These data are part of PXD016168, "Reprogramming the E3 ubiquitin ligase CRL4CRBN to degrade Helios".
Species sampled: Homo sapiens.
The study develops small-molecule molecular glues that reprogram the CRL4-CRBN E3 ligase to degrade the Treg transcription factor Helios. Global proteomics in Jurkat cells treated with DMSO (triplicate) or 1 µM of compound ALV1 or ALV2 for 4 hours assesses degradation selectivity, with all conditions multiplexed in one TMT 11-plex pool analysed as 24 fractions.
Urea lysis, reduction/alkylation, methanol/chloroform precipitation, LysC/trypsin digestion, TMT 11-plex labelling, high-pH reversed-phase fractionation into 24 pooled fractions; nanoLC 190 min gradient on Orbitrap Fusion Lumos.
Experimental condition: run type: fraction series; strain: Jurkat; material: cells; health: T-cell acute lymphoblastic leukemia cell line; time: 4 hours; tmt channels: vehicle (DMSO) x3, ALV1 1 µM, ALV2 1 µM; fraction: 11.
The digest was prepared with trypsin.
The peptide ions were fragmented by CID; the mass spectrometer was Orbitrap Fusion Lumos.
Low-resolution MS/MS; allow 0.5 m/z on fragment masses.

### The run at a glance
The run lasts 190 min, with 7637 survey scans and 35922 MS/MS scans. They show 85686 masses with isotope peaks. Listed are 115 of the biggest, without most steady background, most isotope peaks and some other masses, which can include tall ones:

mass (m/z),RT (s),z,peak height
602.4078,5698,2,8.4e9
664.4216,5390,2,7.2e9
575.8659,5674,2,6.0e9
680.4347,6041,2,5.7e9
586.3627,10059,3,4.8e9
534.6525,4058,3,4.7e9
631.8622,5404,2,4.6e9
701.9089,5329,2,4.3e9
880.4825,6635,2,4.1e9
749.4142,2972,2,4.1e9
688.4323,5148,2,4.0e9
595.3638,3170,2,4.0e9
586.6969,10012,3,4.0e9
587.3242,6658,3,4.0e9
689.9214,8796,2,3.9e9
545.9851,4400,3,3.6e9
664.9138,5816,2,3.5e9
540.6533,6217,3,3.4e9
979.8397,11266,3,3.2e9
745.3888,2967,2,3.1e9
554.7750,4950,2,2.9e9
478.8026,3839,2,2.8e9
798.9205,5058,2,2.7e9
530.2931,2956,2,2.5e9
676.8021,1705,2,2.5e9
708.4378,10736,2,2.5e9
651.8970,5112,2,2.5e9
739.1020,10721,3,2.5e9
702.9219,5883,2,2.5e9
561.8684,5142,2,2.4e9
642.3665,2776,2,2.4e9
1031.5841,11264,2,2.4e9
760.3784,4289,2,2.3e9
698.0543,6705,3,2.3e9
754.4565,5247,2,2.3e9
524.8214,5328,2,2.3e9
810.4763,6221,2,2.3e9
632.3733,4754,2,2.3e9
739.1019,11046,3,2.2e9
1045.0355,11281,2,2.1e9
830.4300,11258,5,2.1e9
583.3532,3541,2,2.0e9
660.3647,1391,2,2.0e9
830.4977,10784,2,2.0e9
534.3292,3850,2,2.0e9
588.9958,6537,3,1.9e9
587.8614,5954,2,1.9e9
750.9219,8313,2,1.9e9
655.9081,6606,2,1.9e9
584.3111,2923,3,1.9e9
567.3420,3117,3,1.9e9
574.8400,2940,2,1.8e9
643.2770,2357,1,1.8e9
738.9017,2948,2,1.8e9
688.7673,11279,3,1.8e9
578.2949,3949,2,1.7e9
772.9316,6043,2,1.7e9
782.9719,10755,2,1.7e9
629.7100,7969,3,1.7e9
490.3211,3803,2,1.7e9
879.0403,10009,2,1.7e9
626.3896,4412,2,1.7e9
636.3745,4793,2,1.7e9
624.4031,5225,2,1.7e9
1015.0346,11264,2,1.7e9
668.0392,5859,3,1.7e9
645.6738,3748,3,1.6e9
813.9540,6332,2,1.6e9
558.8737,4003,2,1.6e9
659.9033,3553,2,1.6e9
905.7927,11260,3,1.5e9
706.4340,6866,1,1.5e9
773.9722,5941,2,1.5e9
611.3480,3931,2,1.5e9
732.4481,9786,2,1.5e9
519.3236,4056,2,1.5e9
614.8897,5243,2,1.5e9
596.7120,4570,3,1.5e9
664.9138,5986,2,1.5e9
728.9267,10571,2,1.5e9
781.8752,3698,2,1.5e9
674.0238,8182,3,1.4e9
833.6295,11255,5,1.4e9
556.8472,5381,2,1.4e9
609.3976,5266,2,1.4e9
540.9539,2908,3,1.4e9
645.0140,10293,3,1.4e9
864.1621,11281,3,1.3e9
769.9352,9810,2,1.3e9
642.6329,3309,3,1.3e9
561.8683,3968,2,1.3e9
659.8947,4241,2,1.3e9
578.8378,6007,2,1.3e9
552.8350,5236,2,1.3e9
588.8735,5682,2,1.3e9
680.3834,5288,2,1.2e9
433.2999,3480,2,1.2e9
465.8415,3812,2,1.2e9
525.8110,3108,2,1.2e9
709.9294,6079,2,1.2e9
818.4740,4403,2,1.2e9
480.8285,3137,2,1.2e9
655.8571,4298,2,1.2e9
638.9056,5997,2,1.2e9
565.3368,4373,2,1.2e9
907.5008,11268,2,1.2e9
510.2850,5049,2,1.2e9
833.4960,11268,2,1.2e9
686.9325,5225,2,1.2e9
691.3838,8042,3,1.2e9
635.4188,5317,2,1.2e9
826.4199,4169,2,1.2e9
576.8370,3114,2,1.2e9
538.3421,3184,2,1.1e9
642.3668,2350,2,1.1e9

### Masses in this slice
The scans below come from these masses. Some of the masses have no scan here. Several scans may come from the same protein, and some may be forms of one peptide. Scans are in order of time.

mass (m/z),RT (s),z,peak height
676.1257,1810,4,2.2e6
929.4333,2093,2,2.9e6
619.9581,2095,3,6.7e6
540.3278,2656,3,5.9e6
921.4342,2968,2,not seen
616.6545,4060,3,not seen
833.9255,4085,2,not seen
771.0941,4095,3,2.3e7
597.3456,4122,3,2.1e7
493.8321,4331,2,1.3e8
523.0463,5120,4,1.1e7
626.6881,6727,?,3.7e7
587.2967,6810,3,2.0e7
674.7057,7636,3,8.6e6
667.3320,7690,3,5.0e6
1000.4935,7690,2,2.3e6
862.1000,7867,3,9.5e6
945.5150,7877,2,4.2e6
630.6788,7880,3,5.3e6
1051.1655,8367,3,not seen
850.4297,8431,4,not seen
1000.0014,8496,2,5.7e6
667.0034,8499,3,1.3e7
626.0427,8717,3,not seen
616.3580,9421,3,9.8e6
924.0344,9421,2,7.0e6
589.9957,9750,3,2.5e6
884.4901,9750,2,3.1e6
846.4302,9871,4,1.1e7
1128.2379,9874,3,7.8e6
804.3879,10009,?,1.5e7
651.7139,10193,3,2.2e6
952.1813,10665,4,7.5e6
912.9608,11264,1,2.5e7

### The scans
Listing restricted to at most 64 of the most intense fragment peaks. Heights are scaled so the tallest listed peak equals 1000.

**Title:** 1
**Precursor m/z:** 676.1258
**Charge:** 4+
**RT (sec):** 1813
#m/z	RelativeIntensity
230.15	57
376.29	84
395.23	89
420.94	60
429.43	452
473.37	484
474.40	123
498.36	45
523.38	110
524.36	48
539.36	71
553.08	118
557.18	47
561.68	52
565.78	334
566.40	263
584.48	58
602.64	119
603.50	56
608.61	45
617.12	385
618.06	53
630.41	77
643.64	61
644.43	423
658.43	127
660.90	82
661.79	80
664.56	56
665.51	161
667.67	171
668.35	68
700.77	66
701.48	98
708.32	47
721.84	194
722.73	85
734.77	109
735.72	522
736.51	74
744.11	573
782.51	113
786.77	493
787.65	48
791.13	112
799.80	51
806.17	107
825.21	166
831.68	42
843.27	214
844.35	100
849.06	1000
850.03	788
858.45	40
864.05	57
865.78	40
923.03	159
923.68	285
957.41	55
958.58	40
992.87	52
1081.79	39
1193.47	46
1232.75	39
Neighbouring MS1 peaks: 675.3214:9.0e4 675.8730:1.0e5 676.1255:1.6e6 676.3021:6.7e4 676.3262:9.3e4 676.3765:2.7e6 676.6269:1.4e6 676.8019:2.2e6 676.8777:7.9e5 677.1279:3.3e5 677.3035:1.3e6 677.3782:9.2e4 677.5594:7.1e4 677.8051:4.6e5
Peak identities: 376.29 [y1 +K[+229.1629]]; 473.37 [y2 +P]; 701.48 [y4 +VE]; 429.43 [y5^2+ +R]; 565.78 [y8^2+ +GTD]; 630.41 [y9^2+ +E]; 735.72 [y11^2+ +PI]; 1081.79 [y17^2+]; 553.08 [b8^2+]; 1232.75 [b9 +Q]; 617.12 [b9^2+]; 665.51 [b10^2+ +P]; 721.84 [b11^2+ +I]; 786.77 [b12^2+ +E]; 865.78 [b14^2+ +GT]; 923.03 [b15^2+ +D]; 744.11 [b18^3+ +RVE]; 584.48 [y3-18]; 523.38 [b3-17]; 806.17 [b13-18^2+ or y19^3+]; 474.40 [y2 isotope]; 524.36 [b3-17 isotope]
Candidate: [+229.1629]-GPRPPNQQQPIEGTDRVEPK[+229.1629]
Confidence: high
Runners-up: none found
From: Y-box-binding protein 2 (YBX2, Q9Y2T7)

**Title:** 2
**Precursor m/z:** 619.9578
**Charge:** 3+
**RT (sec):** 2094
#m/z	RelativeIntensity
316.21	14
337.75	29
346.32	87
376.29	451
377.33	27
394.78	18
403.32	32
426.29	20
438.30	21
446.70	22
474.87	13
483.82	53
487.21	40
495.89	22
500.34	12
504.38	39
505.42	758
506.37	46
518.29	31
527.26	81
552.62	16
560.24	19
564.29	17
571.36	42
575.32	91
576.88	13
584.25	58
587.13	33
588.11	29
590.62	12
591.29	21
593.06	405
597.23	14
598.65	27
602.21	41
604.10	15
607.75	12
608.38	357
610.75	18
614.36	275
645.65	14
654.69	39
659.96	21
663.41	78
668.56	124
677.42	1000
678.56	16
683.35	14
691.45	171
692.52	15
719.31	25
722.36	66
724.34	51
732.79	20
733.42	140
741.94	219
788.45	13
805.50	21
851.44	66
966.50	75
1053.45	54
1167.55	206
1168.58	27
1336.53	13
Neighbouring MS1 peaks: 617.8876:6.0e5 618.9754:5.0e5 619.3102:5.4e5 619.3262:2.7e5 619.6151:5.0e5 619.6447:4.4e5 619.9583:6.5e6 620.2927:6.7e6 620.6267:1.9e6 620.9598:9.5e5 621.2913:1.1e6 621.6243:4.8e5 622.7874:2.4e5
Peak identities: 376.29 [y1 +K[+229.1629]]; 505.42 [y2 +E]; 691.45 [y3 +W]; 346.32 [y3^2+]; 805.50 [y4 +N]; 403.32 [y4^2+]; 504.38 [y6^2+ +DS]; 722.36 [b4]; 851.44 [b5 +E]; 966.50 [b6 +D]; 483.82 [b6^2+]; 1053.45 [b7 +S]; 527.26 [b7^2+]; 1167.55 [b8 +N]; 584.25 [b8^2+]; 518.29 [b7-18^2+]; 575.32 [b3-18 or b8-18^2+]; 668.56 [b9-18^2+ or y9-17^2+]; 614.36 [precursor-18^3+]; 692.52 [y3 isotope]; 1168.58 [b8 isotope]
Candidate: [+229.1629]-M[+15.9949]ESEEDSNWEK[+229.1629]
Confidence: high
Runners-up: none found
From: Golgi phosphoprotein 3-like (GOLPH3L, Q9H4A5)

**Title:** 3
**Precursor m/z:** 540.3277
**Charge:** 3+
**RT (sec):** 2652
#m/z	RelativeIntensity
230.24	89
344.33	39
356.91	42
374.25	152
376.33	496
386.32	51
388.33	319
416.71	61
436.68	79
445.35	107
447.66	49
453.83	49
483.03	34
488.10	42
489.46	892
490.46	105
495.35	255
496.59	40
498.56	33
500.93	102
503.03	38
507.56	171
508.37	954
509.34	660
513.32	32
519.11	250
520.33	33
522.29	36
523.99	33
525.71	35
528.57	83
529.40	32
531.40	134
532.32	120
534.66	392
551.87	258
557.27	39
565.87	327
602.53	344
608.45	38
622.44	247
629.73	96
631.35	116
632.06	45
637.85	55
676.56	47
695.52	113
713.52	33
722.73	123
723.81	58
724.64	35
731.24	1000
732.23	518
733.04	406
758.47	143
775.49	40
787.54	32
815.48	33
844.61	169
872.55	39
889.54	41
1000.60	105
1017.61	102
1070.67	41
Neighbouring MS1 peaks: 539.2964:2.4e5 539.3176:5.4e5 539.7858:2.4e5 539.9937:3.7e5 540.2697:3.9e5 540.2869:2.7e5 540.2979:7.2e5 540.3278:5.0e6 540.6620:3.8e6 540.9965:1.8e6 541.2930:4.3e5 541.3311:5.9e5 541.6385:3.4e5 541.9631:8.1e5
Peak identities: 376.33 [y1 +K[+229.1629]]; 489.46 [y2 +L]; 602.53 [y3 +I]; 787.54 [y5 +GQ]; 844.61 [y6 +G]; 1070.67 [y8 +PE]; 386.32 [b1 +[+229.1629]-R]; 775.49 [b4 +YPE]; 388.33 [b4^2+]; 416.71 [b5^2+ +G]; 889.54 [b6 +G]; 445.35 [b6^2+]; 1017.61 [b7 +Q]; 565.87 [b8^2+ +I]; 622.44 [b9^2+ +L]; 713.52 [y4-17]; 531.40 [b2-18]; 758.47 [b4-17]; 872.55 [b6-17]; 1000.60 [b7-17]; 534.66 [precursor-18^3+]; 490.46 [y2 isotope]
Candidate: [+229.1629]-RYPEGGQILK[+229.1629]
Confidence: high
Runners-up: none found
From: Sacsin (SACS, Q9NZJ4)

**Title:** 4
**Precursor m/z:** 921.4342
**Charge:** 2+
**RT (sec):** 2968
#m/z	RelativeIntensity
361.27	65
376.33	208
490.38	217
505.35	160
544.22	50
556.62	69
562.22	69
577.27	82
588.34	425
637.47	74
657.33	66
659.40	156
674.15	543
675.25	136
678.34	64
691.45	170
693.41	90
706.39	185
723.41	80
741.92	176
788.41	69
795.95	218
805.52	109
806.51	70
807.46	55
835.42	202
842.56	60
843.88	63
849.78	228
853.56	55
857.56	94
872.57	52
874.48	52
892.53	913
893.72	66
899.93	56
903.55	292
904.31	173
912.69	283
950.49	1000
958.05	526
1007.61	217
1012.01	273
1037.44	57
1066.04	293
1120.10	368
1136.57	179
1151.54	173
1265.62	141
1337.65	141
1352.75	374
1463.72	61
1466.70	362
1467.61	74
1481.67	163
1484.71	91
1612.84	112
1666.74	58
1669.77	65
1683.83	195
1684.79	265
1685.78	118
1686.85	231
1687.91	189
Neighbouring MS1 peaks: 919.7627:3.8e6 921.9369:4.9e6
Relative to scan 2, this peptide measures about 16.00 Da lighter. Recurring here: that scan's y1, y2, y3 and y4. Shifted by that mass: scan 2's b4 to 706.39, b5 to 835.42, b6 to 950.49, b7 to 1037.44, b8 to 1151.54.
Peak identities: 376.33 [y1 +K[+229.1629]]; 505.35 [y2 +E]; 691.45 [y3 +W]; 805.52 [y4 +N]; 892.53 [y5 +S]; 1007.61 [y6 +D]; 1136.57 [y7 +E]; 1265.62 [y8 +E]; 1352.75 [y9 +S]; 1481.67 [y10 +E]; 361.27 [b1 +[+229.1629]-M]; 490.38 [b2 +E]; 577.27 [b3 +S]; 706.39 [b4 +E]; 835.42 [b5 +E]; 950.49 [b6 +D]; 1037.44 [b7 +S]; 1151.54 [b8 +N]; 1337.65 [b9 +W]; 1466.70 [b10 +E]; 788.41 [y4-17]; 874.48 [y5-18]; 1463.72 [y10-18]; 678.34 [a4]; 912.69 [precursor-18^2+]; 806.51 [y4 isotope]; 893.72 [y5 isotope]; 1467.61 [b10 isotope]
Candidate: [+229.1629]-MESEEDSNWEK[+229.1629]
Confidence: high
Runners-up: none found
From: Golgi phosphoprotein 3-like (GOLPH3L, Q9H4A5)

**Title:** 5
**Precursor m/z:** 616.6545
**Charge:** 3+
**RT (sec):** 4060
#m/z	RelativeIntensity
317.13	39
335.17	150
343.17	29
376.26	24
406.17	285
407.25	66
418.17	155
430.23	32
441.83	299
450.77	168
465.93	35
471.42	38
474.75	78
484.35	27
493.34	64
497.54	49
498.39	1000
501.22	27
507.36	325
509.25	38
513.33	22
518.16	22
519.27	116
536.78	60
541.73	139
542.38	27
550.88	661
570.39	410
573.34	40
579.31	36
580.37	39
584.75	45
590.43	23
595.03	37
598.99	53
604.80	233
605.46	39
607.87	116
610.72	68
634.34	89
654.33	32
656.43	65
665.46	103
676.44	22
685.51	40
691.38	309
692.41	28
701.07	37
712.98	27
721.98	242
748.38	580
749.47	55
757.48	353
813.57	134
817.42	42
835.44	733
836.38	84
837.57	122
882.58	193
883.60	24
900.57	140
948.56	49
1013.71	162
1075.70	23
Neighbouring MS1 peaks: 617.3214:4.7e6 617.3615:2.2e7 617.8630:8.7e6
Peak identities: 335.17 [y2 +C[+57.0215]R]; 406.17 [y3 +A]; 519.27 [y4 +L]; 634.34 [y5 +D]; 691.38 [y6 +G]; 748.38 [y7 +G]; 835.44 [y8 +S]; 418.17 [y8^2+]; 948.56 [y9 +L]; 474.75 [y9^2+]; 471.42 [b2 +[+229.1629]-QI]; 570.39 [b3 +V]; 685.51 [b4 +D]; 813.57 [b5 +Q]; 900.57 [b6 +S]; 450.77 [b6^2+]; 1013.71 [b7 +L]; 507.36 [b7^2+]; 550.88 [b8^2+ +S]; 607.87 [b10^2+ +GG]; 665.46 [b11^2+ +D]; 721.98 [b12^2+ +L]; 757.48 [b13^2+ +A]; 837.57 [b14^2+ +C[+57.0215]]; 317.13 [y2-18]; 817.42 [y8-18]; 882.58 [b6-18]; 498.39 [b7-18^2+]; 656.43 [b11-18^2+]; 407.25 [y3 isotope]; 692.41 [y6 isotope]; 749.47 [y7 isotope]; 836.38 [y8 isotope]
Candidate: [+229.1629]-QIVDQSLSGGDLAC[+57.0215]R
Confidence: high
Runners-up: none found
From: BEN domain-containing protein 3 (BEND3, Q5T5X7)

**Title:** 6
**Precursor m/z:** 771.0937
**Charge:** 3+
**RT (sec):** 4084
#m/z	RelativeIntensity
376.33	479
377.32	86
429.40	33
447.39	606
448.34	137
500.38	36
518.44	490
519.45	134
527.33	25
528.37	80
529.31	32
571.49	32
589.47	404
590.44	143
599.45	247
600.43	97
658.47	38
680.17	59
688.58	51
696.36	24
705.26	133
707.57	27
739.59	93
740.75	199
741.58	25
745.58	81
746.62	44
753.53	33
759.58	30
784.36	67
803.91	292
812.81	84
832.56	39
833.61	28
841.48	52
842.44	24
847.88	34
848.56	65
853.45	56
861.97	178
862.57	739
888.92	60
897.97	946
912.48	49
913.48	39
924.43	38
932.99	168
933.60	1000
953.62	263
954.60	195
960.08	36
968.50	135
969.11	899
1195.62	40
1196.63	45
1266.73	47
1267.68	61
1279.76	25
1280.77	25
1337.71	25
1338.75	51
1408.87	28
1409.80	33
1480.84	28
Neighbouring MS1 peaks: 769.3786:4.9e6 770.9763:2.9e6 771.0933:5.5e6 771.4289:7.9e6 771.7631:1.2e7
Peak identities: 376.33 [y1 +K[+229.1629]]; 447.39 [y2 +A]; 518.44 [y3 +A]; 589.47 [y4 +A]; 688.58 [y5 +V]; 745.58 [y6 +G]; 832.56 [y7 +S]; 680.17 [y12^2+]; 528.37 [b3 +[+229.1629]-GLQ]; 599.45 [b4 +A]; 953.62 [b8]; 1279.76 [b11 +PTQ]; 1408.87 [b12 +E]; 705.26 [b12^2+]; 740.75 [b13^2+ +A]; 812.81 [b15^2+ +SG]; 861.97 [b16^2+ +V]; 932.99 [b18^2+ +AA]; 968.50 [b19^2+ +A]; 429.40 [y2-18]; 739.59 [a6]; 377.32 [y1 isotope]; 448.34 [y2 isotope]; 519.45 [y3 isotope]; 529.31 [b3 isotope]; 590.44 [y4 isotope]; 600.43 [b4 isotope]; 746.62 [y6 isotope]; 954.60 [b8 isotope]
Candidate: [+229.1629]-GLQAPAGEPTQEASGVAAAK[+229.1629]
Confidence: high
Runners-up: none found
From: ATP-binding cassette sub-family D member 1 (ABCD1, P33897)

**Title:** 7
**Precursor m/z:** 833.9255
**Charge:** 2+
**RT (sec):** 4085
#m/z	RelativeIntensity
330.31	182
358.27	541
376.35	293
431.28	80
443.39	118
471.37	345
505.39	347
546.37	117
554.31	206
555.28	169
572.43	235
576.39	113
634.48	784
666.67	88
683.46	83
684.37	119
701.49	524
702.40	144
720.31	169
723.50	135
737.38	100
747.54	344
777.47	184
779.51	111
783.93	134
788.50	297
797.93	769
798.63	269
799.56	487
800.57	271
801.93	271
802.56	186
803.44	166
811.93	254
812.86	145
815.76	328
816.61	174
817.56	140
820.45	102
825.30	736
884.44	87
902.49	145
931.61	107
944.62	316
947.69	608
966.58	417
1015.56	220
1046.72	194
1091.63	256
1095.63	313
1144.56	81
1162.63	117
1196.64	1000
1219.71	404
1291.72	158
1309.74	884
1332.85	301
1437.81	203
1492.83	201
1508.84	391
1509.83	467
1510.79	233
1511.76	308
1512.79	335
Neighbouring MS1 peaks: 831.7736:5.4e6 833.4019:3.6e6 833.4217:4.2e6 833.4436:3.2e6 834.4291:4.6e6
Peak identities: 576.39 [y4]; 723.50 [y5 +F]; 966.58 [y7 +EN]; 1095.63 [y8 +E]; 1196.64 [y9 +T]; 1309.74 [y10 +I]; 358.27 [b1 +[+229.1629]-Q]; 471.37 [b2 +I]; 572.43 [b3 +T]; 701.49 [b4 +E]; 944.62 [b6 +EN]; 1091.63 [b7 +F]; 1219.71 [b8 +Q]; 1332.85 [b9 +L]; 1492.83 [b10 +C[+57.0215]]; 431.28 [y3-17]; 820.45 [y6-17]; 1291.72 [y10-18]; 683.46 [b4-18]; 330.31 [a1]; 443.39 [a2]; 802.56 [a5]; 825.30 [precursor-18^2+]; 702.40 [b4 isotope]
Candidate: [+229.1629]-QITEENFQLC[+57.0215]R
Confidence: high
Runners-up: none found
From: Sacsin (SACS, Q9NZJ4)

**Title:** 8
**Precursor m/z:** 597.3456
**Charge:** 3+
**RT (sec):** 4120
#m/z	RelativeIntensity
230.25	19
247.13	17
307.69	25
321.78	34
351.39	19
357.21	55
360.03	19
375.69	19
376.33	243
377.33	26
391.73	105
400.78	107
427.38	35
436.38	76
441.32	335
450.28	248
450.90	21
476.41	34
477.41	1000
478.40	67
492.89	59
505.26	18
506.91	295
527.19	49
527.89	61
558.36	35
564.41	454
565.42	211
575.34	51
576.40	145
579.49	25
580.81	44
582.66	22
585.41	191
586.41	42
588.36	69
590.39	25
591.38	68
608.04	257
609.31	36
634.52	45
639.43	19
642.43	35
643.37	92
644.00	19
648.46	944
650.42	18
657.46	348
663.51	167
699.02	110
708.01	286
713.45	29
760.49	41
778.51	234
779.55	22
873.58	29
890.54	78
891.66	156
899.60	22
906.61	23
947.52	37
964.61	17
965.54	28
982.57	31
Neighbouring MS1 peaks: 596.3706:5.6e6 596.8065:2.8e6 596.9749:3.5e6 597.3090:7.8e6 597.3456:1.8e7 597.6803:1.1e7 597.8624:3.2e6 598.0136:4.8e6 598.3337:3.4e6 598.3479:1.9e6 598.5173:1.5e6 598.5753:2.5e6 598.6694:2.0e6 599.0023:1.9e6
Peak identities: 376.33 [y1 +K[+229.1629]]; 477.41 [y2 +T]; 576.40 [y3 +V]; 663.51 [y4 +S]; 778.51 [y5 +D]; 891.66 [y6 +I]; 643.37 [y10^2+]; 642.43 [b3 +[+229.1629]-QFH]; 321.78 [b3^2+]; 713.45 [b4 +A]; 400.78 [b5^2+ +S]; 899.60 [b6 +V]; 450.28 [b6^2+]; 506.91 [b7^2+ +I]; 564.41 [b8^2+ +D]; 608.04 [b9^2+ +S]; 657.46 [b10^2+ +V]; 760.49 [y5-18]; 873.58 [y6-18]; 441.32 [b6-18^2+]; 648.46 [b10-18^2+]; 699.02 [b11-18^2+]; 708.01 [b11^2+ or y11-18^2+]; 377.33 [y1 isotope]; 478.40 [y2 isotope]; 779.55 [y5 isotope]
Candidate: [+229.1629]-QFHASVIDSVTK[+229.1629]
Confidence: high
Runners-up: none found
From: Sacsin (SACS, Q9NZJ4)

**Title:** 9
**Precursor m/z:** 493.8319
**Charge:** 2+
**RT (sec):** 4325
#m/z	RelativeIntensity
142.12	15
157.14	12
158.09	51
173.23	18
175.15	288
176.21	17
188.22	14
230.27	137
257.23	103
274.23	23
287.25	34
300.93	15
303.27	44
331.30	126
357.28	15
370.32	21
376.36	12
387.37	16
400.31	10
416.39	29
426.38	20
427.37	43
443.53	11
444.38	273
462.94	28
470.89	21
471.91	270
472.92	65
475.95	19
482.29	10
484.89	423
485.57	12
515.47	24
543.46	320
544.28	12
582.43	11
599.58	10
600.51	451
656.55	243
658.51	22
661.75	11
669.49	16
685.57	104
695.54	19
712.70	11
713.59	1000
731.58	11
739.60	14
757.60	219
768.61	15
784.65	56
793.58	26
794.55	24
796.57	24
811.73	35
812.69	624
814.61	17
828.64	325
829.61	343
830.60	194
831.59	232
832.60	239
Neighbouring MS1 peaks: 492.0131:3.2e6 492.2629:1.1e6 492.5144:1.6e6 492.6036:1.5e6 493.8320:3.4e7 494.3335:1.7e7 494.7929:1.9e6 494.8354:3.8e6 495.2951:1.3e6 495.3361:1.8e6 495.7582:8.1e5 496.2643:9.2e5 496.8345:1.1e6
Peak identities: 175.15 [y1 +R]; 274.23 [y2 +V]; 656.55 [y6]; 331.30 [b1 +[+229.1629]-T]; 600.51 [b4 +LVG]; 713.59 [b5 +L]; 812.69 [b6 +V]; 158.09 [y1-17]; 257.23 [y2-17]; 370.32 [y3-17]; 303.27 [a1]; 416.39 [a2]; 515.47 [a3]; 685.57 [a5]; 784.65 [a6]; 444.38 [b2 or y4]; 543.46 [y5 or b3]; 484.89 [precursor-18^2+]
Candidate: [+229.1629]-TLVGLVR
Confidence: high
Runners-up: none found
From: Exportin-7 (XPO7, Q9UIA9)

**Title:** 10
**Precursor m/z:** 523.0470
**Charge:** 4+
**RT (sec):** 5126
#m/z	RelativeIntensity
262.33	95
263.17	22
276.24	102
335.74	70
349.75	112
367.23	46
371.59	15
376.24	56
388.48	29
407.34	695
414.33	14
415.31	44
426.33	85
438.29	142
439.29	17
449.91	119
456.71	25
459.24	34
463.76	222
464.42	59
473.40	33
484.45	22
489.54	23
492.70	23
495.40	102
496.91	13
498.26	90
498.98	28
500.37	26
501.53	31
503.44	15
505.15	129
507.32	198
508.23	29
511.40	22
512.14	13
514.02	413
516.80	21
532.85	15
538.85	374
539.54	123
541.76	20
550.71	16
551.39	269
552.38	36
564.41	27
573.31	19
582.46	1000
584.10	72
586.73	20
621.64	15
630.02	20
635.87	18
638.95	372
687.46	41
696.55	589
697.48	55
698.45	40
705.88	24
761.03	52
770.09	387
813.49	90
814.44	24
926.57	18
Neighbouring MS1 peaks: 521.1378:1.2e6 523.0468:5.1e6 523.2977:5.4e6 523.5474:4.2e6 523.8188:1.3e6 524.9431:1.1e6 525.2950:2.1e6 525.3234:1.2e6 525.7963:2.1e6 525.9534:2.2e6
Peak identities: 376.24 [y1 +K[+229.1629]]; 473.40 [y2 +P]; 495.40 [y6^2+]; 538.85 [y7^2+ +S]; 582.46 [y8^2+ +S]; 638.95 [y9^2+ +L]; 426.33 [y9^3+]; 696.55 [y10^2+ +D]; 770.09 [y11^2+ +F]; 514.02 [y11^3+]; 367.23 [b1 +[+229.1629]-H]; 438.29 [b2 +A]; 551.39 [b3 +L]; 276.24 [b3^2+]; 349.75 [b4^2+ +F]; 813.49 [b5 +D]; 407.34 [b5^2+]; 463.76 [b6^2+ +L]; 507.32 [b7^2+ +S]; 498.26 [b7-18^2+]; 439.29 [b2 isotope]; 552.38 [b3 isotope]; 814.44 [b5 isotope]
Candidate: [+229.1629]-HALFDLSSC[+57.0215]SLRPK[+229.1629]
Confidence: high
Runners-up: none found
From: Zinc finger protein 839 (ZNF839, A8K0R7)

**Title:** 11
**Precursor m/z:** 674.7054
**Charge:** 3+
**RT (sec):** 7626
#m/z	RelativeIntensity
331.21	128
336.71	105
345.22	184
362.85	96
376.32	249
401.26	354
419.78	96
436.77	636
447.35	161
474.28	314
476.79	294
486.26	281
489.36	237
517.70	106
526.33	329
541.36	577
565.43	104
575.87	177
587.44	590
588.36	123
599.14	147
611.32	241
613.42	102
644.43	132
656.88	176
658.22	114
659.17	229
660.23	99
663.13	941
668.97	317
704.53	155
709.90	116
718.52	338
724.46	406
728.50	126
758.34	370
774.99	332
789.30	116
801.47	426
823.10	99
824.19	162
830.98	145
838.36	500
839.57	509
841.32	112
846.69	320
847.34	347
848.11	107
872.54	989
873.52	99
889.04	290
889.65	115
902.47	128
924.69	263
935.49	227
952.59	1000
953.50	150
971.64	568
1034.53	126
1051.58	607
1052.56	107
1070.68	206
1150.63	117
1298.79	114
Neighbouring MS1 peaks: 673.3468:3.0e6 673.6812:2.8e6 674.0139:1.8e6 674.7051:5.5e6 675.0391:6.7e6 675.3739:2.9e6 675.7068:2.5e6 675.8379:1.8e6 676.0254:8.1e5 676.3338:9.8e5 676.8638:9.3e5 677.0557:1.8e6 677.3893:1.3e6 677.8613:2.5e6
Peak identities: 345.22 [y3 +VAR]; 474.28 [y4 +E]; 587.44 [y5 +L]; 724.46 [y6 +H]; 362.85 [y6^2+]; 838.36 [y7 +N]; 419.78 [y7^2+]; 952.59 [y8 +N]; 476.79 [y8^2+]; 1051.58 [y9 +V]; 526.33 [y9^2+]; 1150.63 [y10 +V]; 575.87 [y10^2+]; 611.32 [y11^2+ +A]; 846.69 [y15^2+]; 331.21 [b1 +[+229.1629]-T]; 541.36 [b3 +PL]; 801.47 [b5 +ME]; 872.54 [b6 +A]; 971.64 [b7 +V]; 1070.68 [b8 +V]; 1298.79 [b10 +NN]; 718.52 [b11^2+ +H]; 774.99 [b12^2+ +L]; 839.57 [b13^2+ +E]; 889.04 [b14^2+ +V]; 924.69 [b15^2+ +A]; 935.49 [y8-17]; 1034.53 [y9-17]; 644.43 [a4]; 668.97 [precursor-18^3+]; 588.36 [y5 isotope]; 873.52 [b6 isotope]; 953.50 [y8 isotope]; 1052.56 [y9 isotope]
Candidate: [+229.1629]-TPLMEAVVNNHLEVAR
Confidence: high
Runners-up: none found
From: Histone-lysine N-methyltransferase EHMT2 (EHMT2, Q96KQ7)

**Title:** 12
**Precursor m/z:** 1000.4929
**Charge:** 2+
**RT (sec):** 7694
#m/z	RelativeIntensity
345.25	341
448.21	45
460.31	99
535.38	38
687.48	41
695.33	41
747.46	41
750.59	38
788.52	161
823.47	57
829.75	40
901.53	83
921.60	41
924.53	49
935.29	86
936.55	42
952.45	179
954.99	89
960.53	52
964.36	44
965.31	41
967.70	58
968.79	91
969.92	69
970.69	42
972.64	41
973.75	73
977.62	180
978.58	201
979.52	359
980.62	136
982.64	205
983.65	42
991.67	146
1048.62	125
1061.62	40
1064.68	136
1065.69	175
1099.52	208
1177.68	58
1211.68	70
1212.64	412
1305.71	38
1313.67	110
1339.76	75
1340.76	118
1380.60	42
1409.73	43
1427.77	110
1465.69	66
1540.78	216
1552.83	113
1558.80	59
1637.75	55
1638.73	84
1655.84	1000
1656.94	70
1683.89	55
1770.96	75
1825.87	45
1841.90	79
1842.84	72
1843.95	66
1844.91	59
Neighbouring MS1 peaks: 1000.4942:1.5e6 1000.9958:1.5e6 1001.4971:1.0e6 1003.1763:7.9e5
Peak identities: 345.25 [y3 +GLR]; 460.31 [y4 +N[+0.9840]]; 687.48 [y6 +NL]; 788.52 [y7 +T]; 901.53 [y8 +I]; 1048.62 [y9 +F]; 1177.68 [y10 +E]; 1305.71 [y11 +Q]; 1465.69 [y12 +C[+57.0215]]; 1552.83 [y13 +S]; 1683.89 [y14 +M]; 448.21 [b2 +[+229.1629]-SM]; 535.38 [b3 +S]; 695.33 [b4 +C[+57.0215]]; 823.47 [b5 +Q]; 952.45 [b6 +E]; 1099.52 [b7 +F]; 1212.64 [b8 +I]; 1313.67 [b9 +T]; 1427.77 [b10 +N]; 1540.78 [b11 +L]; 1655.84 [b12 +N[+0.9840]]; 1825.87 [b14 +GL]; 935.29 [b6-17]; 1409.73 [b10-18]; 1637.75 [b12-18]; 1638.73 [b12-17]; 924.53 [a6]; 991.67 [precursor-18^2+]; 1656.94 [b12 isotope]
Candidate: [+229.1629]-SMSC[+57.0215]QEFITNLN[+0.9840]GLR
Confidence: high
Runners-up: none found
From: PH and SEC7 domain-containing protein 4 (PSD4, Q8NDX1)

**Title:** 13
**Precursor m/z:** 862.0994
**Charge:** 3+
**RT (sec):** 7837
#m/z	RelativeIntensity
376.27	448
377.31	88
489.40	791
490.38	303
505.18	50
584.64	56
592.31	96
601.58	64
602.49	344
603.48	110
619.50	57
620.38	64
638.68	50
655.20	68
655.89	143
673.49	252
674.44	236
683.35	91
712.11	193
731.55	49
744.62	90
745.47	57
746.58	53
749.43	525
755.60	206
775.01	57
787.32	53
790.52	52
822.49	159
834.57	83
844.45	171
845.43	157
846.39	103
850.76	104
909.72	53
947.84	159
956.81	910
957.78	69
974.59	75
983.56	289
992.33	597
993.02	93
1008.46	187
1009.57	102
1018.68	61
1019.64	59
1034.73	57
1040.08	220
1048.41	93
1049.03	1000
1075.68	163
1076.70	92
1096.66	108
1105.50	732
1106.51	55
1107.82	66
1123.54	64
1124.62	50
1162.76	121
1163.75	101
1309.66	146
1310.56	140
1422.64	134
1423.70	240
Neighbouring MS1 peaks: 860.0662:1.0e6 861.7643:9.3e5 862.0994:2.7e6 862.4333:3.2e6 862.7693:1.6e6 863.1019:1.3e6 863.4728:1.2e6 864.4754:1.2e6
Peak identities: 376.27 [y1 +K[+229.1629]]; 489.40 [y2 +L]; 602.49 [y3 +I]; 673.49 [y4 +A]; 744.62 [y5 +A]; 1018.68 [y7 +C[+57.0215]N]; 1075.68 [y8 +G]; 1162.76 [y9 +S]; 638.68 [y10^2+ +L]; 731.55 [y12^2+ +GE]; 592.31 [b3 +[+229.1629]-C[+57.0215]MA]; 822.49 [b5 +TE]; 1008.46 [b7 +SV]; 1123.54 [b8 +D]; 1309.66 [b10 +GE]; 1422.64 [b11 +L]; 712.11 [b11^2+]; 755.60 [b12^2+ +S]; 956.81 [b16^2+]; 992.33 [b17^2+ +A]; 1048.41 [b18^2+ +I]; 775.01 [b13-18^2+]; 1105.50 [b19^2+ or b8-18]; 377.31 [y1 isotope]; 490.38 [y2 isotope]; 603.48 [y3 isotope]; 745.47 [y5 isotope]; 1009.57 [b7 isotope]; 1076.70 [y8 isotope]; 1124.62 [b8 isotope]; 1163.75 [y9 isotope]; 1310.56 [b10 isotope]
Candidate: [+229.1629]-C[+57.0215]MATESVDGELSGC[+57.0215]NAAILK[+229.1629]
Confidence: high
Runners-up: none found
From: Histone-lysine N-methyltransferase EHMT2 (EHMT2, Q96KQ7)

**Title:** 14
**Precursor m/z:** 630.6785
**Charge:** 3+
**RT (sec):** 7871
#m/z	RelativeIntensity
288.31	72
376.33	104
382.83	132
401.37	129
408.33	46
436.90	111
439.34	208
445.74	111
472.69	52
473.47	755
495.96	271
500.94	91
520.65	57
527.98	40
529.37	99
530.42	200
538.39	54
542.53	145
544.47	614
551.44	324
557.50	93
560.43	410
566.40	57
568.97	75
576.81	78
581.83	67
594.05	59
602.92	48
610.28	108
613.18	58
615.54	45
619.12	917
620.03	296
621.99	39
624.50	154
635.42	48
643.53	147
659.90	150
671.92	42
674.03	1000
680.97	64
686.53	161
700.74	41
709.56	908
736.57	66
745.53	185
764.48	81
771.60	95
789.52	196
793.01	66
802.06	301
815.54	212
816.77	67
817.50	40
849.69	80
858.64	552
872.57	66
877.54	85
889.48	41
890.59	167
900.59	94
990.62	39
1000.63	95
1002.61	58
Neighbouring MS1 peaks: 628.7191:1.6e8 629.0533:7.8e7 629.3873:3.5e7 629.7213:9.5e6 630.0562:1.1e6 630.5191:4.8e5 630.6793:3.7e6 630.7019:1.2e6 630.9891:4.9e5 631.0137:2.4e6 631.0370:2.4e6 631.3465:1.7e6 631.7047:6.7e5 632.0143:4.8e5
Peak identities: 288.31 [y2 +IR]; 401.37 [y3 +L]; 530.42 [y4 +E]; 789.52 [y6 +C[+57.0215]V]; 890.59 [y7 +T]; 445.74 [y7^2+]; 538.39 [y9^2+ +GQ]; 602.92 [y10^2+ +E]; 557.50 [b3 +[+229.1629]-TIL]; 686.53 [b4 +E]; 815.54 [b5 +E]; 872.57 [b6 +G]; 1000.63 [b7 +Q]; 551.44 [b8^2+ +T]; 680.97 [b10^2+ +C[+57.0215]V]; 745.53 [b11^2+ +E]; 802.06 [b12^2+ +L]; 858.64 [b13^2+ +I]; 542.53 [b8-18^2+]; 671.92 [b10-18^2+]; 736.57 [b11-18^2+]; 793.01 [b12-18^2+]; 849.69 [b13-18^2+]; 436.90 [y7-18^2+ or b6^2+]; 500.94 [b7^2+ or y8-18^2+]; 529.37 [y9-18^2+ or a3]; 771.60 [y13-18^2+ or y6-18]
Candidate: [+229.1629]-TILEEGQTC[+57.0215]VELIR
Confidence: fairly high
Runners-up: none found
From: Sacsin (SACS, Q9NZJ4)

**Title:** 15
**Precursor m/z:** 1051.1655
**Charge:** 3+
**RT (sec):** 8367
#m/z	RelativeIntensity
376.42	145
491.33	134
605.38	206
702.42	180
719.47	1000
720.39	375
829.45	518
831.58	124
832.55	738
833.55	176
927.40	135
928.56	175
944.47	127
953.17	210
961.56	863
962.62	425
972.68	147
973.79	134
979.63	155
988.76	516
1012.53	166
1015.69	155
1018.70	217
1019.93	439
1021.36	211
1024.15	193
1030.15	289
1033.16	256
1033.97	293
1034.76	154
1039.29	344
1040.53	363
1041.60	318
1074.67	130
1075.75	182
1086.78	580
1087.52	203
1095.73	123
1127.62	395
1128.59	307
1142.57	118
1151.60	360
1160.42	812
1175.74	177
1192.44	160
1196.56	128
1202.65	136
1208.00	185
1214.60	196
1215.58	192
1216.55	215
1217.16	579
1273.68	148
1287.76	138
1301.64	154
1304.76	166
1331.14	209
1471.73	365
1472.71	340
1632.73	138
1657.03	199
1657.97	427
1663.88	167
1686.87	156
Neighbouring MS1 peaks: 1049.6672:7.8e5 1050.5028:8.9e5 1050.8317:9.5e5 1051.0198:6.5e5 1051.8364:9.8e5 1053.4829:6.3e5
Peak identities: 376.42 [y1 +K[+229.1629]]; 491.33 [y2 +D]; 605.38 [y3 +N]; 719.47 [y4 +N]; 832.55 [y5 +I]; 961.56 [y6 +E]; 1074.67 [y7 +L]; 1175.74 [y8 +T]; 1304.76 [y9 +E]; 927.40 [b5]; 1040.53 [b6 +L]; 1127.62 [b7 +S]; 1214.60 [b8 +S]; 1301.64 [b9 +S]; 1471.73 [b11 +GL]; 988.76 [b15^2+]; 1039.29 [b16^2+ +T]; 1095.73 [b17^2+ +L]; 1160.42 [b18^2+ +E]; 1216.55 [b19^2+ +I]; 1273.68 [b20^2+ +N]; 702.42 [y4-17]; 944.47 [y6-17]; 1287.76 [y9-17]; 831.58 [y12-18^2+]; 1196.56 [b8-18]; 979.63 [b15-18^2+]; 1030.15 [b16-18^2+]; 1086.78 [b17-18^2+]; 1012.53 [y16^2+ or a6]; 720.39 [y4 isotope]; 833.55 [y5 isotope]; 962.62 [y6 isotope]; 1128.59 [b7 isotope]; 1472.71 [b11 isotope]
Candidate: [+229.1629]-MC[+57.0215]QDYLSSSGLC[+57.0215]SQETLEINNDK[+229.1629] with an M+1 precursor
Confidence: high
Runners-up: none found
From: Zinc finger protein 839 (ZNF839, A8K0R7)

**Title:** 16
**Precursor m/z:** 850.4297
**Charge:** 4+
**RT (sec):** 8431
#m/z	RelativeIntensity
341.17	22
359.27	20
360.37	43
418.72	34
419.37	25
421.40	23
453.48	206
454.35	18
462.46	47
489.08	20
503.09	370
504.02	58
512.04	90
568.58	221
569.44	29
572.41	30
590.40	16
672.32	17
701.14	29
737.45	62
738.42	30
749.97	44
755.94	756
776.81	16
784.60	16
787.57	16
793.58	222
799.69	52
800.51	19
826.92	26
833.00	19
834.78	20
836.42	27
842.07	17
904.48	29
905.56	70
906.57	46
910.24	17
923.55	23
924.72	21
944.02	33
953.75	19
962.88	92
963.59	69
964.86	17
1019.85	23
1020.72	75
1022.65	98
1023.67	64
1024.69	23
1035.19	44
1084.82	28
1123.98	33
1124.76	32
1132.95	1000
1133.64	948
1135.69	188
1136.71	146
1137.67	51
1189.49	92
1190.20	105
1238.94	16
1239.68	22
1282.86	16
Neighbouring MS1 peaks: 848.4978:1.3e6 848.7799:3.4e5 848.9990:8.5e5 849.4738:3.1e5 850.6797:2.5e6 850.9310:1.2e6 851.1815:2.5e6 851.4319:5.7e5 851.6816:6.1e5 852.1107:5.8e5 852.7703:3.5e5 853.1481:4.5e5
Peak identities: 799.69 [y14^2+]; 962.88 [y17^2+ +PTQ]; 1132.95 [y20^2+ +PQD]; 1189.49 [y21^2+ +L]; 737.45 [b5]; 836.42 [b6 +V]; 923.55 [b7 +S]; 1022.65 [b8 +V]; 512.04 [b8^2+]; 1135.69 [b9 +L]; 568.58 [b9^2+]; 341.17 [y3-18]; 572.41 [b4-18]; 503.09 [b3 or b8-18^2+]; 738.42 [b5 isotope]; 1023.67 [b8 isotope]; 1136.71 [b9 isotope]
Candidate: [+229.1629]-TTASM[+15.9949]VSVLPQDPTQPC[+57.0215]VHFLTATPDPSR
Confidence: fairly high
Runners-up: none found
From: Secernin-2 (SCRN2, Q96FV2)

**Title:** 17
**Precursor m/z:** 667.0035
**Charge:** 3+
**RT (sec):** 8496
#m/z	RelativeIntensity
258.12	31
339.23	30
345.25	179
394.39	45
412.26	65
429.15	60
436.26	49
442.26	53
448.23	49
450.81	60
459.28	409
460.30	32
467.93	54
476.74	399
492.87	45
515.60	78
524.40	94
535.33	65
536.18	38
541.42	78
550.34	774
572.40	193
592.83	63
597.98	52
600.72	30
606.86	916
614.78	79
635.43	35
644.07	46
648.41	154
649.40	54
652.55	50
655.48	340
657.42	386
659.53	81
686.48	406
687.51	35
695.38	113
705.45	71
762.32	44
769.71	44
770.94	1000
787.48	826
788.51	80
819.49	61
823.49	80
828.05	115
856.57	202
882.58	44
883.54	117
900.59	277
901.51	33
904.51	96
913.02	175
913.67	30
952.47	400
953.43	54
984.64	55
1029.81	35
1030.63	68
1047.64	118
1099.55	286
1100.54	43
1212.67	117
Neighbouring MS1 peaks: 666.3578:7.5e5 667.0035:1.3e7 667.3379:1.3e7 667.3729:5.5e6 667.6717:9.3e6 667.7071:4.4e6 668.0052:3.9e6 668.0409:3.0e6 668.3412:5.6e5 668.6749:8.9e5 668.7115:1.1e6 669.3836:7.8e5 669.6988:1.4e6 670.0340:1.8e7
Compared with scan 12, the neutral mass is about 0.98 Da lighter. Shared peaks include that scan's b2, b3, b4, b5, b6, b7, b8 and y3.
Peak identities: 345.25 [y3 +GLR]; 459.28 [y4 +N]; 572.40 [y5 +L]; 686.48 [y6 +N]; 787.48 [y7 +T]; 394.39 [y7^2+]; 900.59 [y8 +I]; 450.81 [y8^2+]; 1047.64 [y9 +F]; 524.40 [y9^2+]; 448.23 [b2 +[+229.1629]-SM]; 535.33 [b3 +S]; 695.38 [b4 +C[+57.0215]]; 823.49 [b5 +Q]; 952.47 [b6 +E]; 1099.55 [b7 +F]; 550.34 [b7^2+]; 1212.67 [b8 +I]; 606.86 [b8^2+]; 657.42 [b9^2+ +T]; 770.94 [b11^2+ +NL]; 828.05 [b12^2+ +N]; 856.57 [b13^2+ +G]; 913.02 [b14^2+ +L]; 882.58 [y8-18]; 883.54 [y8-17]; 1030.63 [y9-17]; 541.42 [b7-18^2+]; 648.41 [b9-18^2+]; 705.45 [b10-18^2+]; 460.30 [y4 isotope]; 687.51 [y6 isotope]; 788.51 [y7 isotope]; 901.51 [y8 isotope]; 953.43 [b6 isotope]; 1100.54 [b7 isotope]
Candidate: [+229.1629]-SMSC[+57.0215]QEFITNLNGLR
Confidence: high
Runners-up: none found
From: PH and SEC7 domain-containing protein 4 (PSD4, Q8NDX1)

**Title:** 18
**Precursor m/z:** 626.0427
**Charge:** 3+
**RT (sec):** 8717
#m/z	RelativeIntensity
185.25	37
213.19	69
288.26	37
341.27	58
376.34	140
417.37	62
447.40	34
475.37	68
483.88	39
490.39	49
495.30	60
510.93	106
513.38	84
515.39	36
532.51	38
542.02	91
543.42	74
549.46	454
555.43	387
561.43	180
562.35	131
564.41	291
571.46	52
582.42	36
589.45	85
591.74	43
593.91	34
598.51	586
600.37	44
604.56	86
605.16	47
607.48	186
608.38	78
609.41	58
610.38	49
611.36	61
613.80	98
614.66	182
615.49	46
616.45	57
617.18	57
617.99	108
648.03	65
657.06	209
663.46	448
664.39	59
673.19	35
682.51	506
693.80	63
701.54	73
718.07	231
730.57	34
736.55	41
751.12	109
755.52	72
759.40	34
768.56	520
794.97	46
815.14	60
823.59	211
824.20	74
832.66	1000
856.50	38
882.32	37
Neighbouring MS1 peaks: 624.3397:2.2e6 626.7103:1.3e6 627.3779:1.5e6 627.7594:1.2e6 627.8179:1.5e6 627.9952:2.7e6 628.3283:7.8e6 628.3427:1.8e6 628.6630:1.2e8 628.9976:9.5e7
Peak identities: 288.26 [y2 +IR]; 417.37 [y3 +E]; 564.41 [y4 +F]; 663.46 [y5 +V]; 510.93 [y6^2+ +K[+229.1629]]; 561.43 [y7^2+ +T]; 617.99 [y8^2+ +L]; 682.51 [y9^2+ +E]; 718.07 [y10^2+ +A]; 768.56 [y11^2+ +T]; 832.66 [y12^2+ +Q]; 555.43 [y12^3+]; 882.32 [y13^2+ +V]; 213.19 [b2 +LV]; 341.27 [b3 +Q]; 513.38 [b5 +TA]; 755.52 [b7 +EL]; 856.50 [b8 +T]; 607.48 [b9^2+ +K[+229.1629]]; 657.06 [b10^2+ +V]; 730.57 [b11^2+ +F]; 794.97 [b12^2+ +E]; 823.59 [y12-18^2+]; 598.51 [b9-18^2+]; 185.25 [a2]; 664.39 [y5 isotope]
Candidate: LVQTAELTK[+229.1629]VFEIR
Confidence: high
Runners-up: none found
From: Glia maturation factor beta (GMFB, P60983) (or a close relative)

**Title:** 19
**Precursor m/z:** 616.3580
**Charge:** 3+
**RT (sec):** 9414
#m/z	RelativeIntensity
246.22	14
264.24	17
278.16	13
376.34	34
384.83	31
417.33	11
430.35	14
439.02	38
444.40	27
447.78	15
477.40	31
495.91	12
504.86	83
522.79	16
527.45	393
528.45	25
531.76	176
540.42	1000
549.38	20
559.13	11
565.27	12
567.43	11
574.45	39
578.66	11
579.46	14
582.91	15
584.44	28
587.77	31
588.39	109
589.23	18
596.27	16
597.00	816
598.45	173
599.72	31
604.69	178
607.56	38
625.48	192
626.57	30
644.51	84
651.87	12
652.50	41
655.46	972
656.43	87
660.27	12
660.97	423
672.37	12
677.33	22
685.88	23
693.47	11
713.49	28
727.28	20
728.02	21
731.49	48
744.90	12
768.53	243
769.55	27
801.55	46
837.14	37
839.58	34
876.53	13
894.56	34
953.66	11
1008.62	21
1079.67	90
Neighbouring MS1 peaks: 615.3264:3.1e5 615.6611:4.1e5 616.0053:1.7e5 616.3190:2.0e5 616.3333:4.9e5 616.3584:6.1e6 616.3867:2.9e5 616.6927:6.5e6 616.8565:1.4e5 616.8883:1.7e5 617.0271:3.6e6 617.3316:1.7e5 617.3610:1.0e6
Peak identities: 527.45 [y5]; 598.45 [y6 +A]; 655.46 [y7 +G]; 768.53 [y8 +L]; 384.83 [y8^2+]; 839.58 [y9 +A]; 953.66 [y10 +N]; 477.40 [y10^2+]; 444.40 [b2 +[+229.1629]-TL]; 644.51 [b4 +SL]; 731.49 [b5 +S]; 894.56 [b6 +Y]; 1008.62 [b7 +N]; 504.86 [b7^2+]; 1079.67 [b8 +A]; 540.42 [b8^2+]; 597.00 [b9^2+ +L]; 625.48 [b10^2+ +G]; 660.97 [b11^2+ +A]; 801.55 [b14^2+ +PAL]; 837.14 [b15^2+ +A]; 713.49 [b5-18]; 531.76 [b8-18^2+ or b8-17^2+]; 528.45 [y5 isotope]; 656.43 [y7 isotope]; 769.55 [y8 isotope]
Candidate: [+229.1629]-TLSLSYNALGAPALAR
Confidence: high
Runners-up: none found
From: Tonsoku-like protein (TONSL, Q96HA7)

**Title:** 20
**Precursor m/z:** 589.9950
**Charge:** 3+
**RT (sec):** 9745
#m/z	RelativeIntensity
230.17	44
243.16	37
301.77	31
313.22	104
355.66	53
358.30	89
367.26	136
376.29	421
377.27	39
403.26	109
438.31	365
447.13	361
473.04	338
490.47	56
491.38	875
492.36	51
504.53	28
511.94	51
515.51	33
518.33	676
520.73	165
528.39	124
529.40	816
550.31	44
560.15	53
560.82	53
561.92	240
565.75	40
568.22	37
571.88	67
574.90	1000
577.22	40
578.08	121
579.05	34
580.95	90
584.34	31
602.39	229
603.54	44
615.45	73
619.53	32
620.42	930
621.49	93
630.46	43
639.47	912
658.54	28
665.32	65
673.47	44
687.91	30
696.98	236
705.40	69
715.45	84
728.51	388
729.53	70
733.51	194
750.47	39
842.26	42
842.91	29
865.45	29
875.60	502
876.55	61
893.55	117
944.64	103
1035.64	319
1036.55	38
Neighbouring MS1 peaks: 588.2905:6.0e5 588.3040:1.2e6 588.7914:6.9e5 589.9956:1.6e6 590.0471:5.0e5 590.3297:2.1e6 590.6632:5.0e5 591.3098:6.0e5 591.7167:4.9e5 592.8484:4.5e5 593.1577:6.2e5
Peak identities: 376.29 [y1 +K[+229.1629]]; 491.38 [y2 +D]; 620.42 [y3 +E]; 733.51 [y4 +L]; 367.26 [y4^2+]; 893.55 [y5 +C[+57.0215]]; 447.13 [y5^2+]; 520.73 [y6^2+ +F]; 528.39 [b3 +[+229.1629]-GQL]; 615.45 [b4 +S]; 728.51 [b5 +L]; 875.60 [b6 +F]; 438.31 [b6^2+]; 1035.64 [b7 +C[+57.0215]]; 518.33 [b7^2+]; 574.90 [b8^2+ +L]; 639.47 [b9^2+ +E]; 696.98 [b10^2+ +D]; 358.30 [y1-18]; 602.39 [y3-18]; 715.45 [y4-18]; 687.91 [b10-18^2+]; 377.27 [y1 isotope]; 492.36 [y2 isotope]; 603.54 [y3-18 isotope]; 621.49 [y3 isotope]; 729.53 [b5 isotope]; 1036.55 [b7 isotope]
Candidate: [+229.1629]-GQLSLFC[+57.0215]LEDK[+229.1629]
Confidence: high
Runners-up: none found
From: E3 ubiquitin-protein ligase TRIM35 (TRIM35, Q9UPQ4)

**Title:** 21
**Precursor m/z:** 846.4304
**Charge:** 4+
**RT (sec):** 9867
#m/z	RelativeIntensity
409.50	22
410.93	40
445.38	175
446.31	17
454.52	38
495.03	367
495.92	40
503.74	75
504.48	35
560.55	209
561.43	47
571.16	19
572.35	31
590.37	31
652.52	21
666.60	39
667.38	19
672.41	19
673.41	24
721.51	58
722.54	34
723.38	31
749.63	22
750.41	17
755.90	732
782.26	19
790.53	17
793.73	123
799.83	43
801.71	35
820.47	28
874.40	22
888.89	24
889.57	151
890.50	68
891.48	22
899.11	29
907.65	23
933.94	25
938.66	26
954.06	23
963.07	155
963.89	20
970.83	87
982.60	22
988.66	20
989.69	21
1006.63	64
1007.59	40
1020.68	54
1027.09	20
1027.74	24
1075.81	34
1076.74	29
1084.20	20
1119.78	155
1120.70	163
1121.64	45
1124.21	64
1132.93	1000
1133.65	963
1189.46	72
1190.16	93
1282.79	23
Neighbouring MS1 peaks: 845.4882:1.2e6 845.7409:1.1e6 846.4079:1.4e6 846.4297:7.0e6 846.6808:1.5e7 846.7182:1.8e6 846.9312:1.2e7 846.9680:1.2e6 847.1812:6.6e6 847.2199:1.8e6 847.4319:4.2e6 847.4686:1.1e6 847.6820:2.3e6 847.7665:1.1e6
Relative to scan 16, this peptide measures about 16.00 Da lighter. Shared peaks include that scan's y20^2+ and y21^2+. Shifted by that mass, divided by the ion's charge: that scan's b5 to 721.51, b7 to 907.65, b8 to 1006.63, b9 to 1119.78, b9^2+ to 560.55.
Peak identities: 672.41 [y6]; 1132.93 [y20^2+]; 1189.46 [y21^2+ +L]; 590.37 [b4]; 721.51 [b5 +M]; 907.65 [b7 +VS]; 1006.63 [b8 +V]; 1119.78 [b9 +L]; 560.55 [b9^2+]; 889.57 [b7-18]; 722.54 [b5 isotope]; 890.50 [b7-18 isotope]; 1007.59 [b8 isotope]
Candidate: [+229.1629]-TTASMVSVLPQDPTQPC[+57.0215]VHFLTATPDPSR
Confidence: fairly high
Runners-up: none found
From: Secernin-2 (SCRN2, Q96FV2)

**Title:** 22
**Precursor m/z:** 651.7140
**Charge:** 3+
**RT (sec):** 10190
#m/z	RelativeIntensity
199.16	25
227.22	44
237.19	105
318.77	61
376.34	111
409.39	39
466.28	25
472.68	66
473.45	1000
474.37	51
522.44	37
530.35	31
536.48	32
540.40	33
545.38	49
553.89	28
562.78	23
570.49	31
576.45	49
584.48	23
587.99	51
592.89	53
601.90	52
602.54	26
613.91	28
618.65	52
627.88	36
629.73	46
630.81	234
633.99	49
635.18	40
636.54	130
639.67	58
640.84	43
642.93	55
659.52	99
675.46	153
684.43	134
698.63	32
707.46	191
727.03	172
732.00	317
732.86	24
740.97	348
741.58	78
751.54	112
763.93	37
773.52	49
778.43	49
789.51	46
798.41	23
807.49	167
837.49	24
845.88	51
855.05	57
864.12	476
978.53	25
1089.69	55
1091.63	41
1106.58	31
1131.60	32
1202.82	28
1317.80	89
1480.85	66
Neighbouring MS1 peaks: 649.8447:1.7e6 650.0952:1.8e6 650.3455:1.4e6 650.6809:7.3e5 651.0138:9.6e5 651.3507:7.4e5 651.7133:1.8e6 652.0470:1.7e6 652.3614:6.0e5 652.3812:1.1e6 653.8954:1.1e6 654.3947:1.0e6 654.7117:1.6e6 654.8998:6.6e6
Peak identities: 376.34 [y1 +K[+229.1629]]; 473.45 [y2 +P]; 237.19 [y2^2+]; 636.54 [y3 +Y]; 318.77 [y3^2+]; 751.54 [y4 +D]; 707.46 [y10^2+]; 763.93 [y11^2+ +I]; 807.49 [y12^2+ +S]; 864.12 [y13^2+ +L]; 227.22 [b2 +LL]; 540.40 [b5 +LSI]; 1089.69 [b10]; 545.38 [b10^2+]; 1202.82 [b11 +L]; 601.90 [b11^2+]; 1317.80 [b12 +D]; 659.52 [b12^2+]; 1480.85 [b13 +Y]; 740.97 [b13^2+]; 789.51 [b14^2+ +P]; 855.05 [y13-18^2+]; 409.39 [b4-18]; 522.44 [b5-18]; 592.89 [b11-18^2+]; 732.00 [b13-18^2+]; 199.16 [a2]; 474.37 [y2 isotope]
Candidate: LLLSIPHSDLLDYPK[+229.1629]
Confidence: high
Runners-up: none found
From: Exportin-7 (XPO7, Q9UIA9)

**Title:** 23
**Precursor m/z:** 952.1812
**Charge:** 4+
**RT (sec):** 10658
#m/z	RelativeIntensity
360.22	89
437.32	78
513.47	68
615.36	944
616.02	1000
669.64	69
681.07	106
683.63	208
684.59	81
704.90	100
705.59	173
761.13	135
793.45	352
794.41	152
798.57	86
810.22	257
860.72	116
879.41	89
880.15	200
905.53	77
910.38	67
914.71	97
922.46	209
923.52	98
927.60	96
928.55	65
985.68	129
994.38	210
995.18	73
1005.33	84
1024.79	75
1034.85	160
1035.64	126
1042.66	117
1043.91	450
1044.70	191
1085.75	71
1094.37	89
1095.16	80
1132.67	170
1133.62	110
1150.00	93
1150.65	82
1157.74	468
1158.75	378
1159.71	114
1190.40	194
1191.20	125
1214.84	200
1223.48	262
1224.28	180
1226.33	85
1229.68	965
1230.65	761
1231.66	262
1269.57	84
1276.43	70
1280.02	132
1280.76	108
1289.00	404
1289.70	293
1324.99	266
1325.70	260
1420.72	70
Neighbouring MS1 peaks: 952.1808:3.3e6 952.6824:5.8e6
Peak identities: none made
Candidate: none found

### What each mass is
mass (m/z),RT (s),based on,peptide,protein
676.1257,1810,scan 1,[+229.1629]-GPRPPNQQQPIEGTDRVEPK[+229.1629],YBX2
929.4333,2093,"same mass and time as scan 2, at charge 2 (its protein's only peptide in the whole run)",[+229.1629]-M[+15.9949]ESEEDSNWEK[+229.1629],GOLPH3L (rests on one peptide)
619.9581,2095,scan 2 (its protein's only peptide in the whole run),[+229.1629]-M[+15.9949]ESEEDSNWEK[+229.1629],GOLPH3L (rests on one peptide)
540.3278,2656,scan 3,[+229.1629]-RYPEGGQILK[+229.1629],SACS
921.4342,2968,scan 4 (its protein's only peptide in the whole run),[+229.1629]-MESEEDSNWEK[+229.1629],GOLPH3L (rests on one peptide)
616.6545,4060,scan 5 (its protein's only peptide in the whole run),[+229.1629]-QIVDQSLSGGDLAC[+57.0215]R,BEND3 (rests on one peptide)
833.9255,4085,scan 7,[+229.1629]-QITEENFQLC[+57.0215]R,SACS
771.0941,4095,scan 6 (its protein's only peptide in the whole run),[+229.1629]-GLQAPAGEPTQEASGVAAAK[+229.1629],ABCD1 (rests on one peptide)
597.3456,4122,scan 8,[+229.1629]-QFHASVIDSVTK[+229.1629],SACS
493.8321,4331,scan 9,[+229.1629]-TLVGLVR,XPO7
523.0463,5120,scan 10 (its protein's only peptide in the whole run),[+229.1629]-HALFDLSSC[+57.0215]SLRPK[+229.1629],ZNF839 (rests on one peptide)
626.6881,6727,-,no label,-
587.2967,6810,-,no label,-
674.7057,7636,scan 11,[+229.1629]-TPLMEAVVNNHLEVAR,EHMT2
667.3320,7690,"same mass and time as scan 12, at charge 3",[+229.1629]-SMSC[+57.0215]QEFITNLN[+0.9840]GLR,PSD4
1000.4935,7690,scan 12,[+229.1629]-SMSC[+57.0215]QEFITNLN[+0.9840]GLR,PSD4
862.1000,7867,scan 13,[+229.1629]-C[+57.0215]MATESVDGELSGC[+57.0215]NAAILK[+229.1629],EHMT2
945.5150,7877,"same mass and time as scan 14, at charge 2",[+229.1629]-TILEEGQTC[+57.0215]VELIR,SACS
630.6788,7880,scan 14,[+229.1629]-TILEEGQTC[+57.0215]VELIR,SACS
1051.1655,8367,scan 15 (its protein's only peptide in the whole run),[+229.1629]-MC[+57.0215]QDYLSSSGLC[+57.0215]SQETLEINNDK[+229.1629] with an M+1 precursor,ZNF839 (rests on one peptide)
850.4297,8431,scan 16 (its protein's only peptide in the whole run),[+229.1629]-TTASM[+15.9949]VSVLPQDPTQPC[+57.0215]VHFLTATPDPSR,SCRN2 (rests on one peptide)
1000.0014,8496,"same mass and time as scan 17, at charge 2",[+229.1629]-SMSC[+57.0215]QEFITNLNGLR,PSD4
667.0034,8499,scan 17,[+229.1629]-SMSC[+57.0215]QEFITNLNGLR,PSD4
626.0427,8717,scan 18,LVQTAELTK[+229.1629]VFEIR,GMFB (or a close relative)
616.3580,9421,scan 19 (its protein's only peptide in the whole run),[+229.1629]-TLSLSYNALGAPALAR,TONSL (rests on one peptide)
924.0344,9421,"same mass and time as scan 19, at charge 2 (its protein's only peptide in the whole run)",[+229.1629]-TLSLSYNALGAPALAR,TONSL (rests on one peptide)
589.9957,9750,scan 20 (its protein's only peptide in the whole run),[+229.1629]-GQLSLFC[+57.0215]LEDK[+229.1629],TRIM35 (rests on one peptide)
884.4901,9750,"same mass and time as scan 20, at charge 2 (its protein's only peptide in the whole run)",[+229.1629]-GQLSLFC[+57.0215]LEDK[+229.1629],TRIM35 (rests on one peptide)
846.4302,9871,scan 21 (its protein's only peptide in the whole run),[+229.1629]-TTASMVSVLPQDPTQPC[+57.0215]VHFLTATPDPSR,SCRN2 (rests on one peptide)
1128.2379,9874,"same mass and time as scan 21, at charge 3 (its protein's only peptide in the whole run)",[+229.1629]-TTASMVSVLPQDPTQPC[+57.0215]VHFLTATPDPSR,SCRN2 (rests on one peptide)
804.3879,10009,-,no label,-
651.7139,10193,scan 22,LLLSIPHSDLLDYPK[+229.1629],XPO7
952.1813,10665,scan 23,no label,-
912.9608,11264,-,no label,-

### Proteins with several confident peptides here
- Scans 3, 7, 8 and 14: 4 peptides of Sacsin (SACS, Q9NZJ4). These scans cover residues 106-115, 806-819, 2415-2425 and 2779-2790 of its 4579 residues.
- Scans 9 and 22: 2 peptides of Exportin-7 (XPO7, Q9UIA9). These scans cover residues 718-724 and 871-885 of its 1087 residues.
- Scans 10 and 15: 2 peptides of Zinc finger protein 839 (ZNF839, A8K0R7). These scans cover residues 182-195 and 415-437 of its 811 residues.
- Scans 11 and 13: 2 peptides of Histone-lysine N-methyltransferase EHMT2 (EHMT2, Q96KQ7). These scans cover residues 446-465 and 720-735 of its 1210 residues.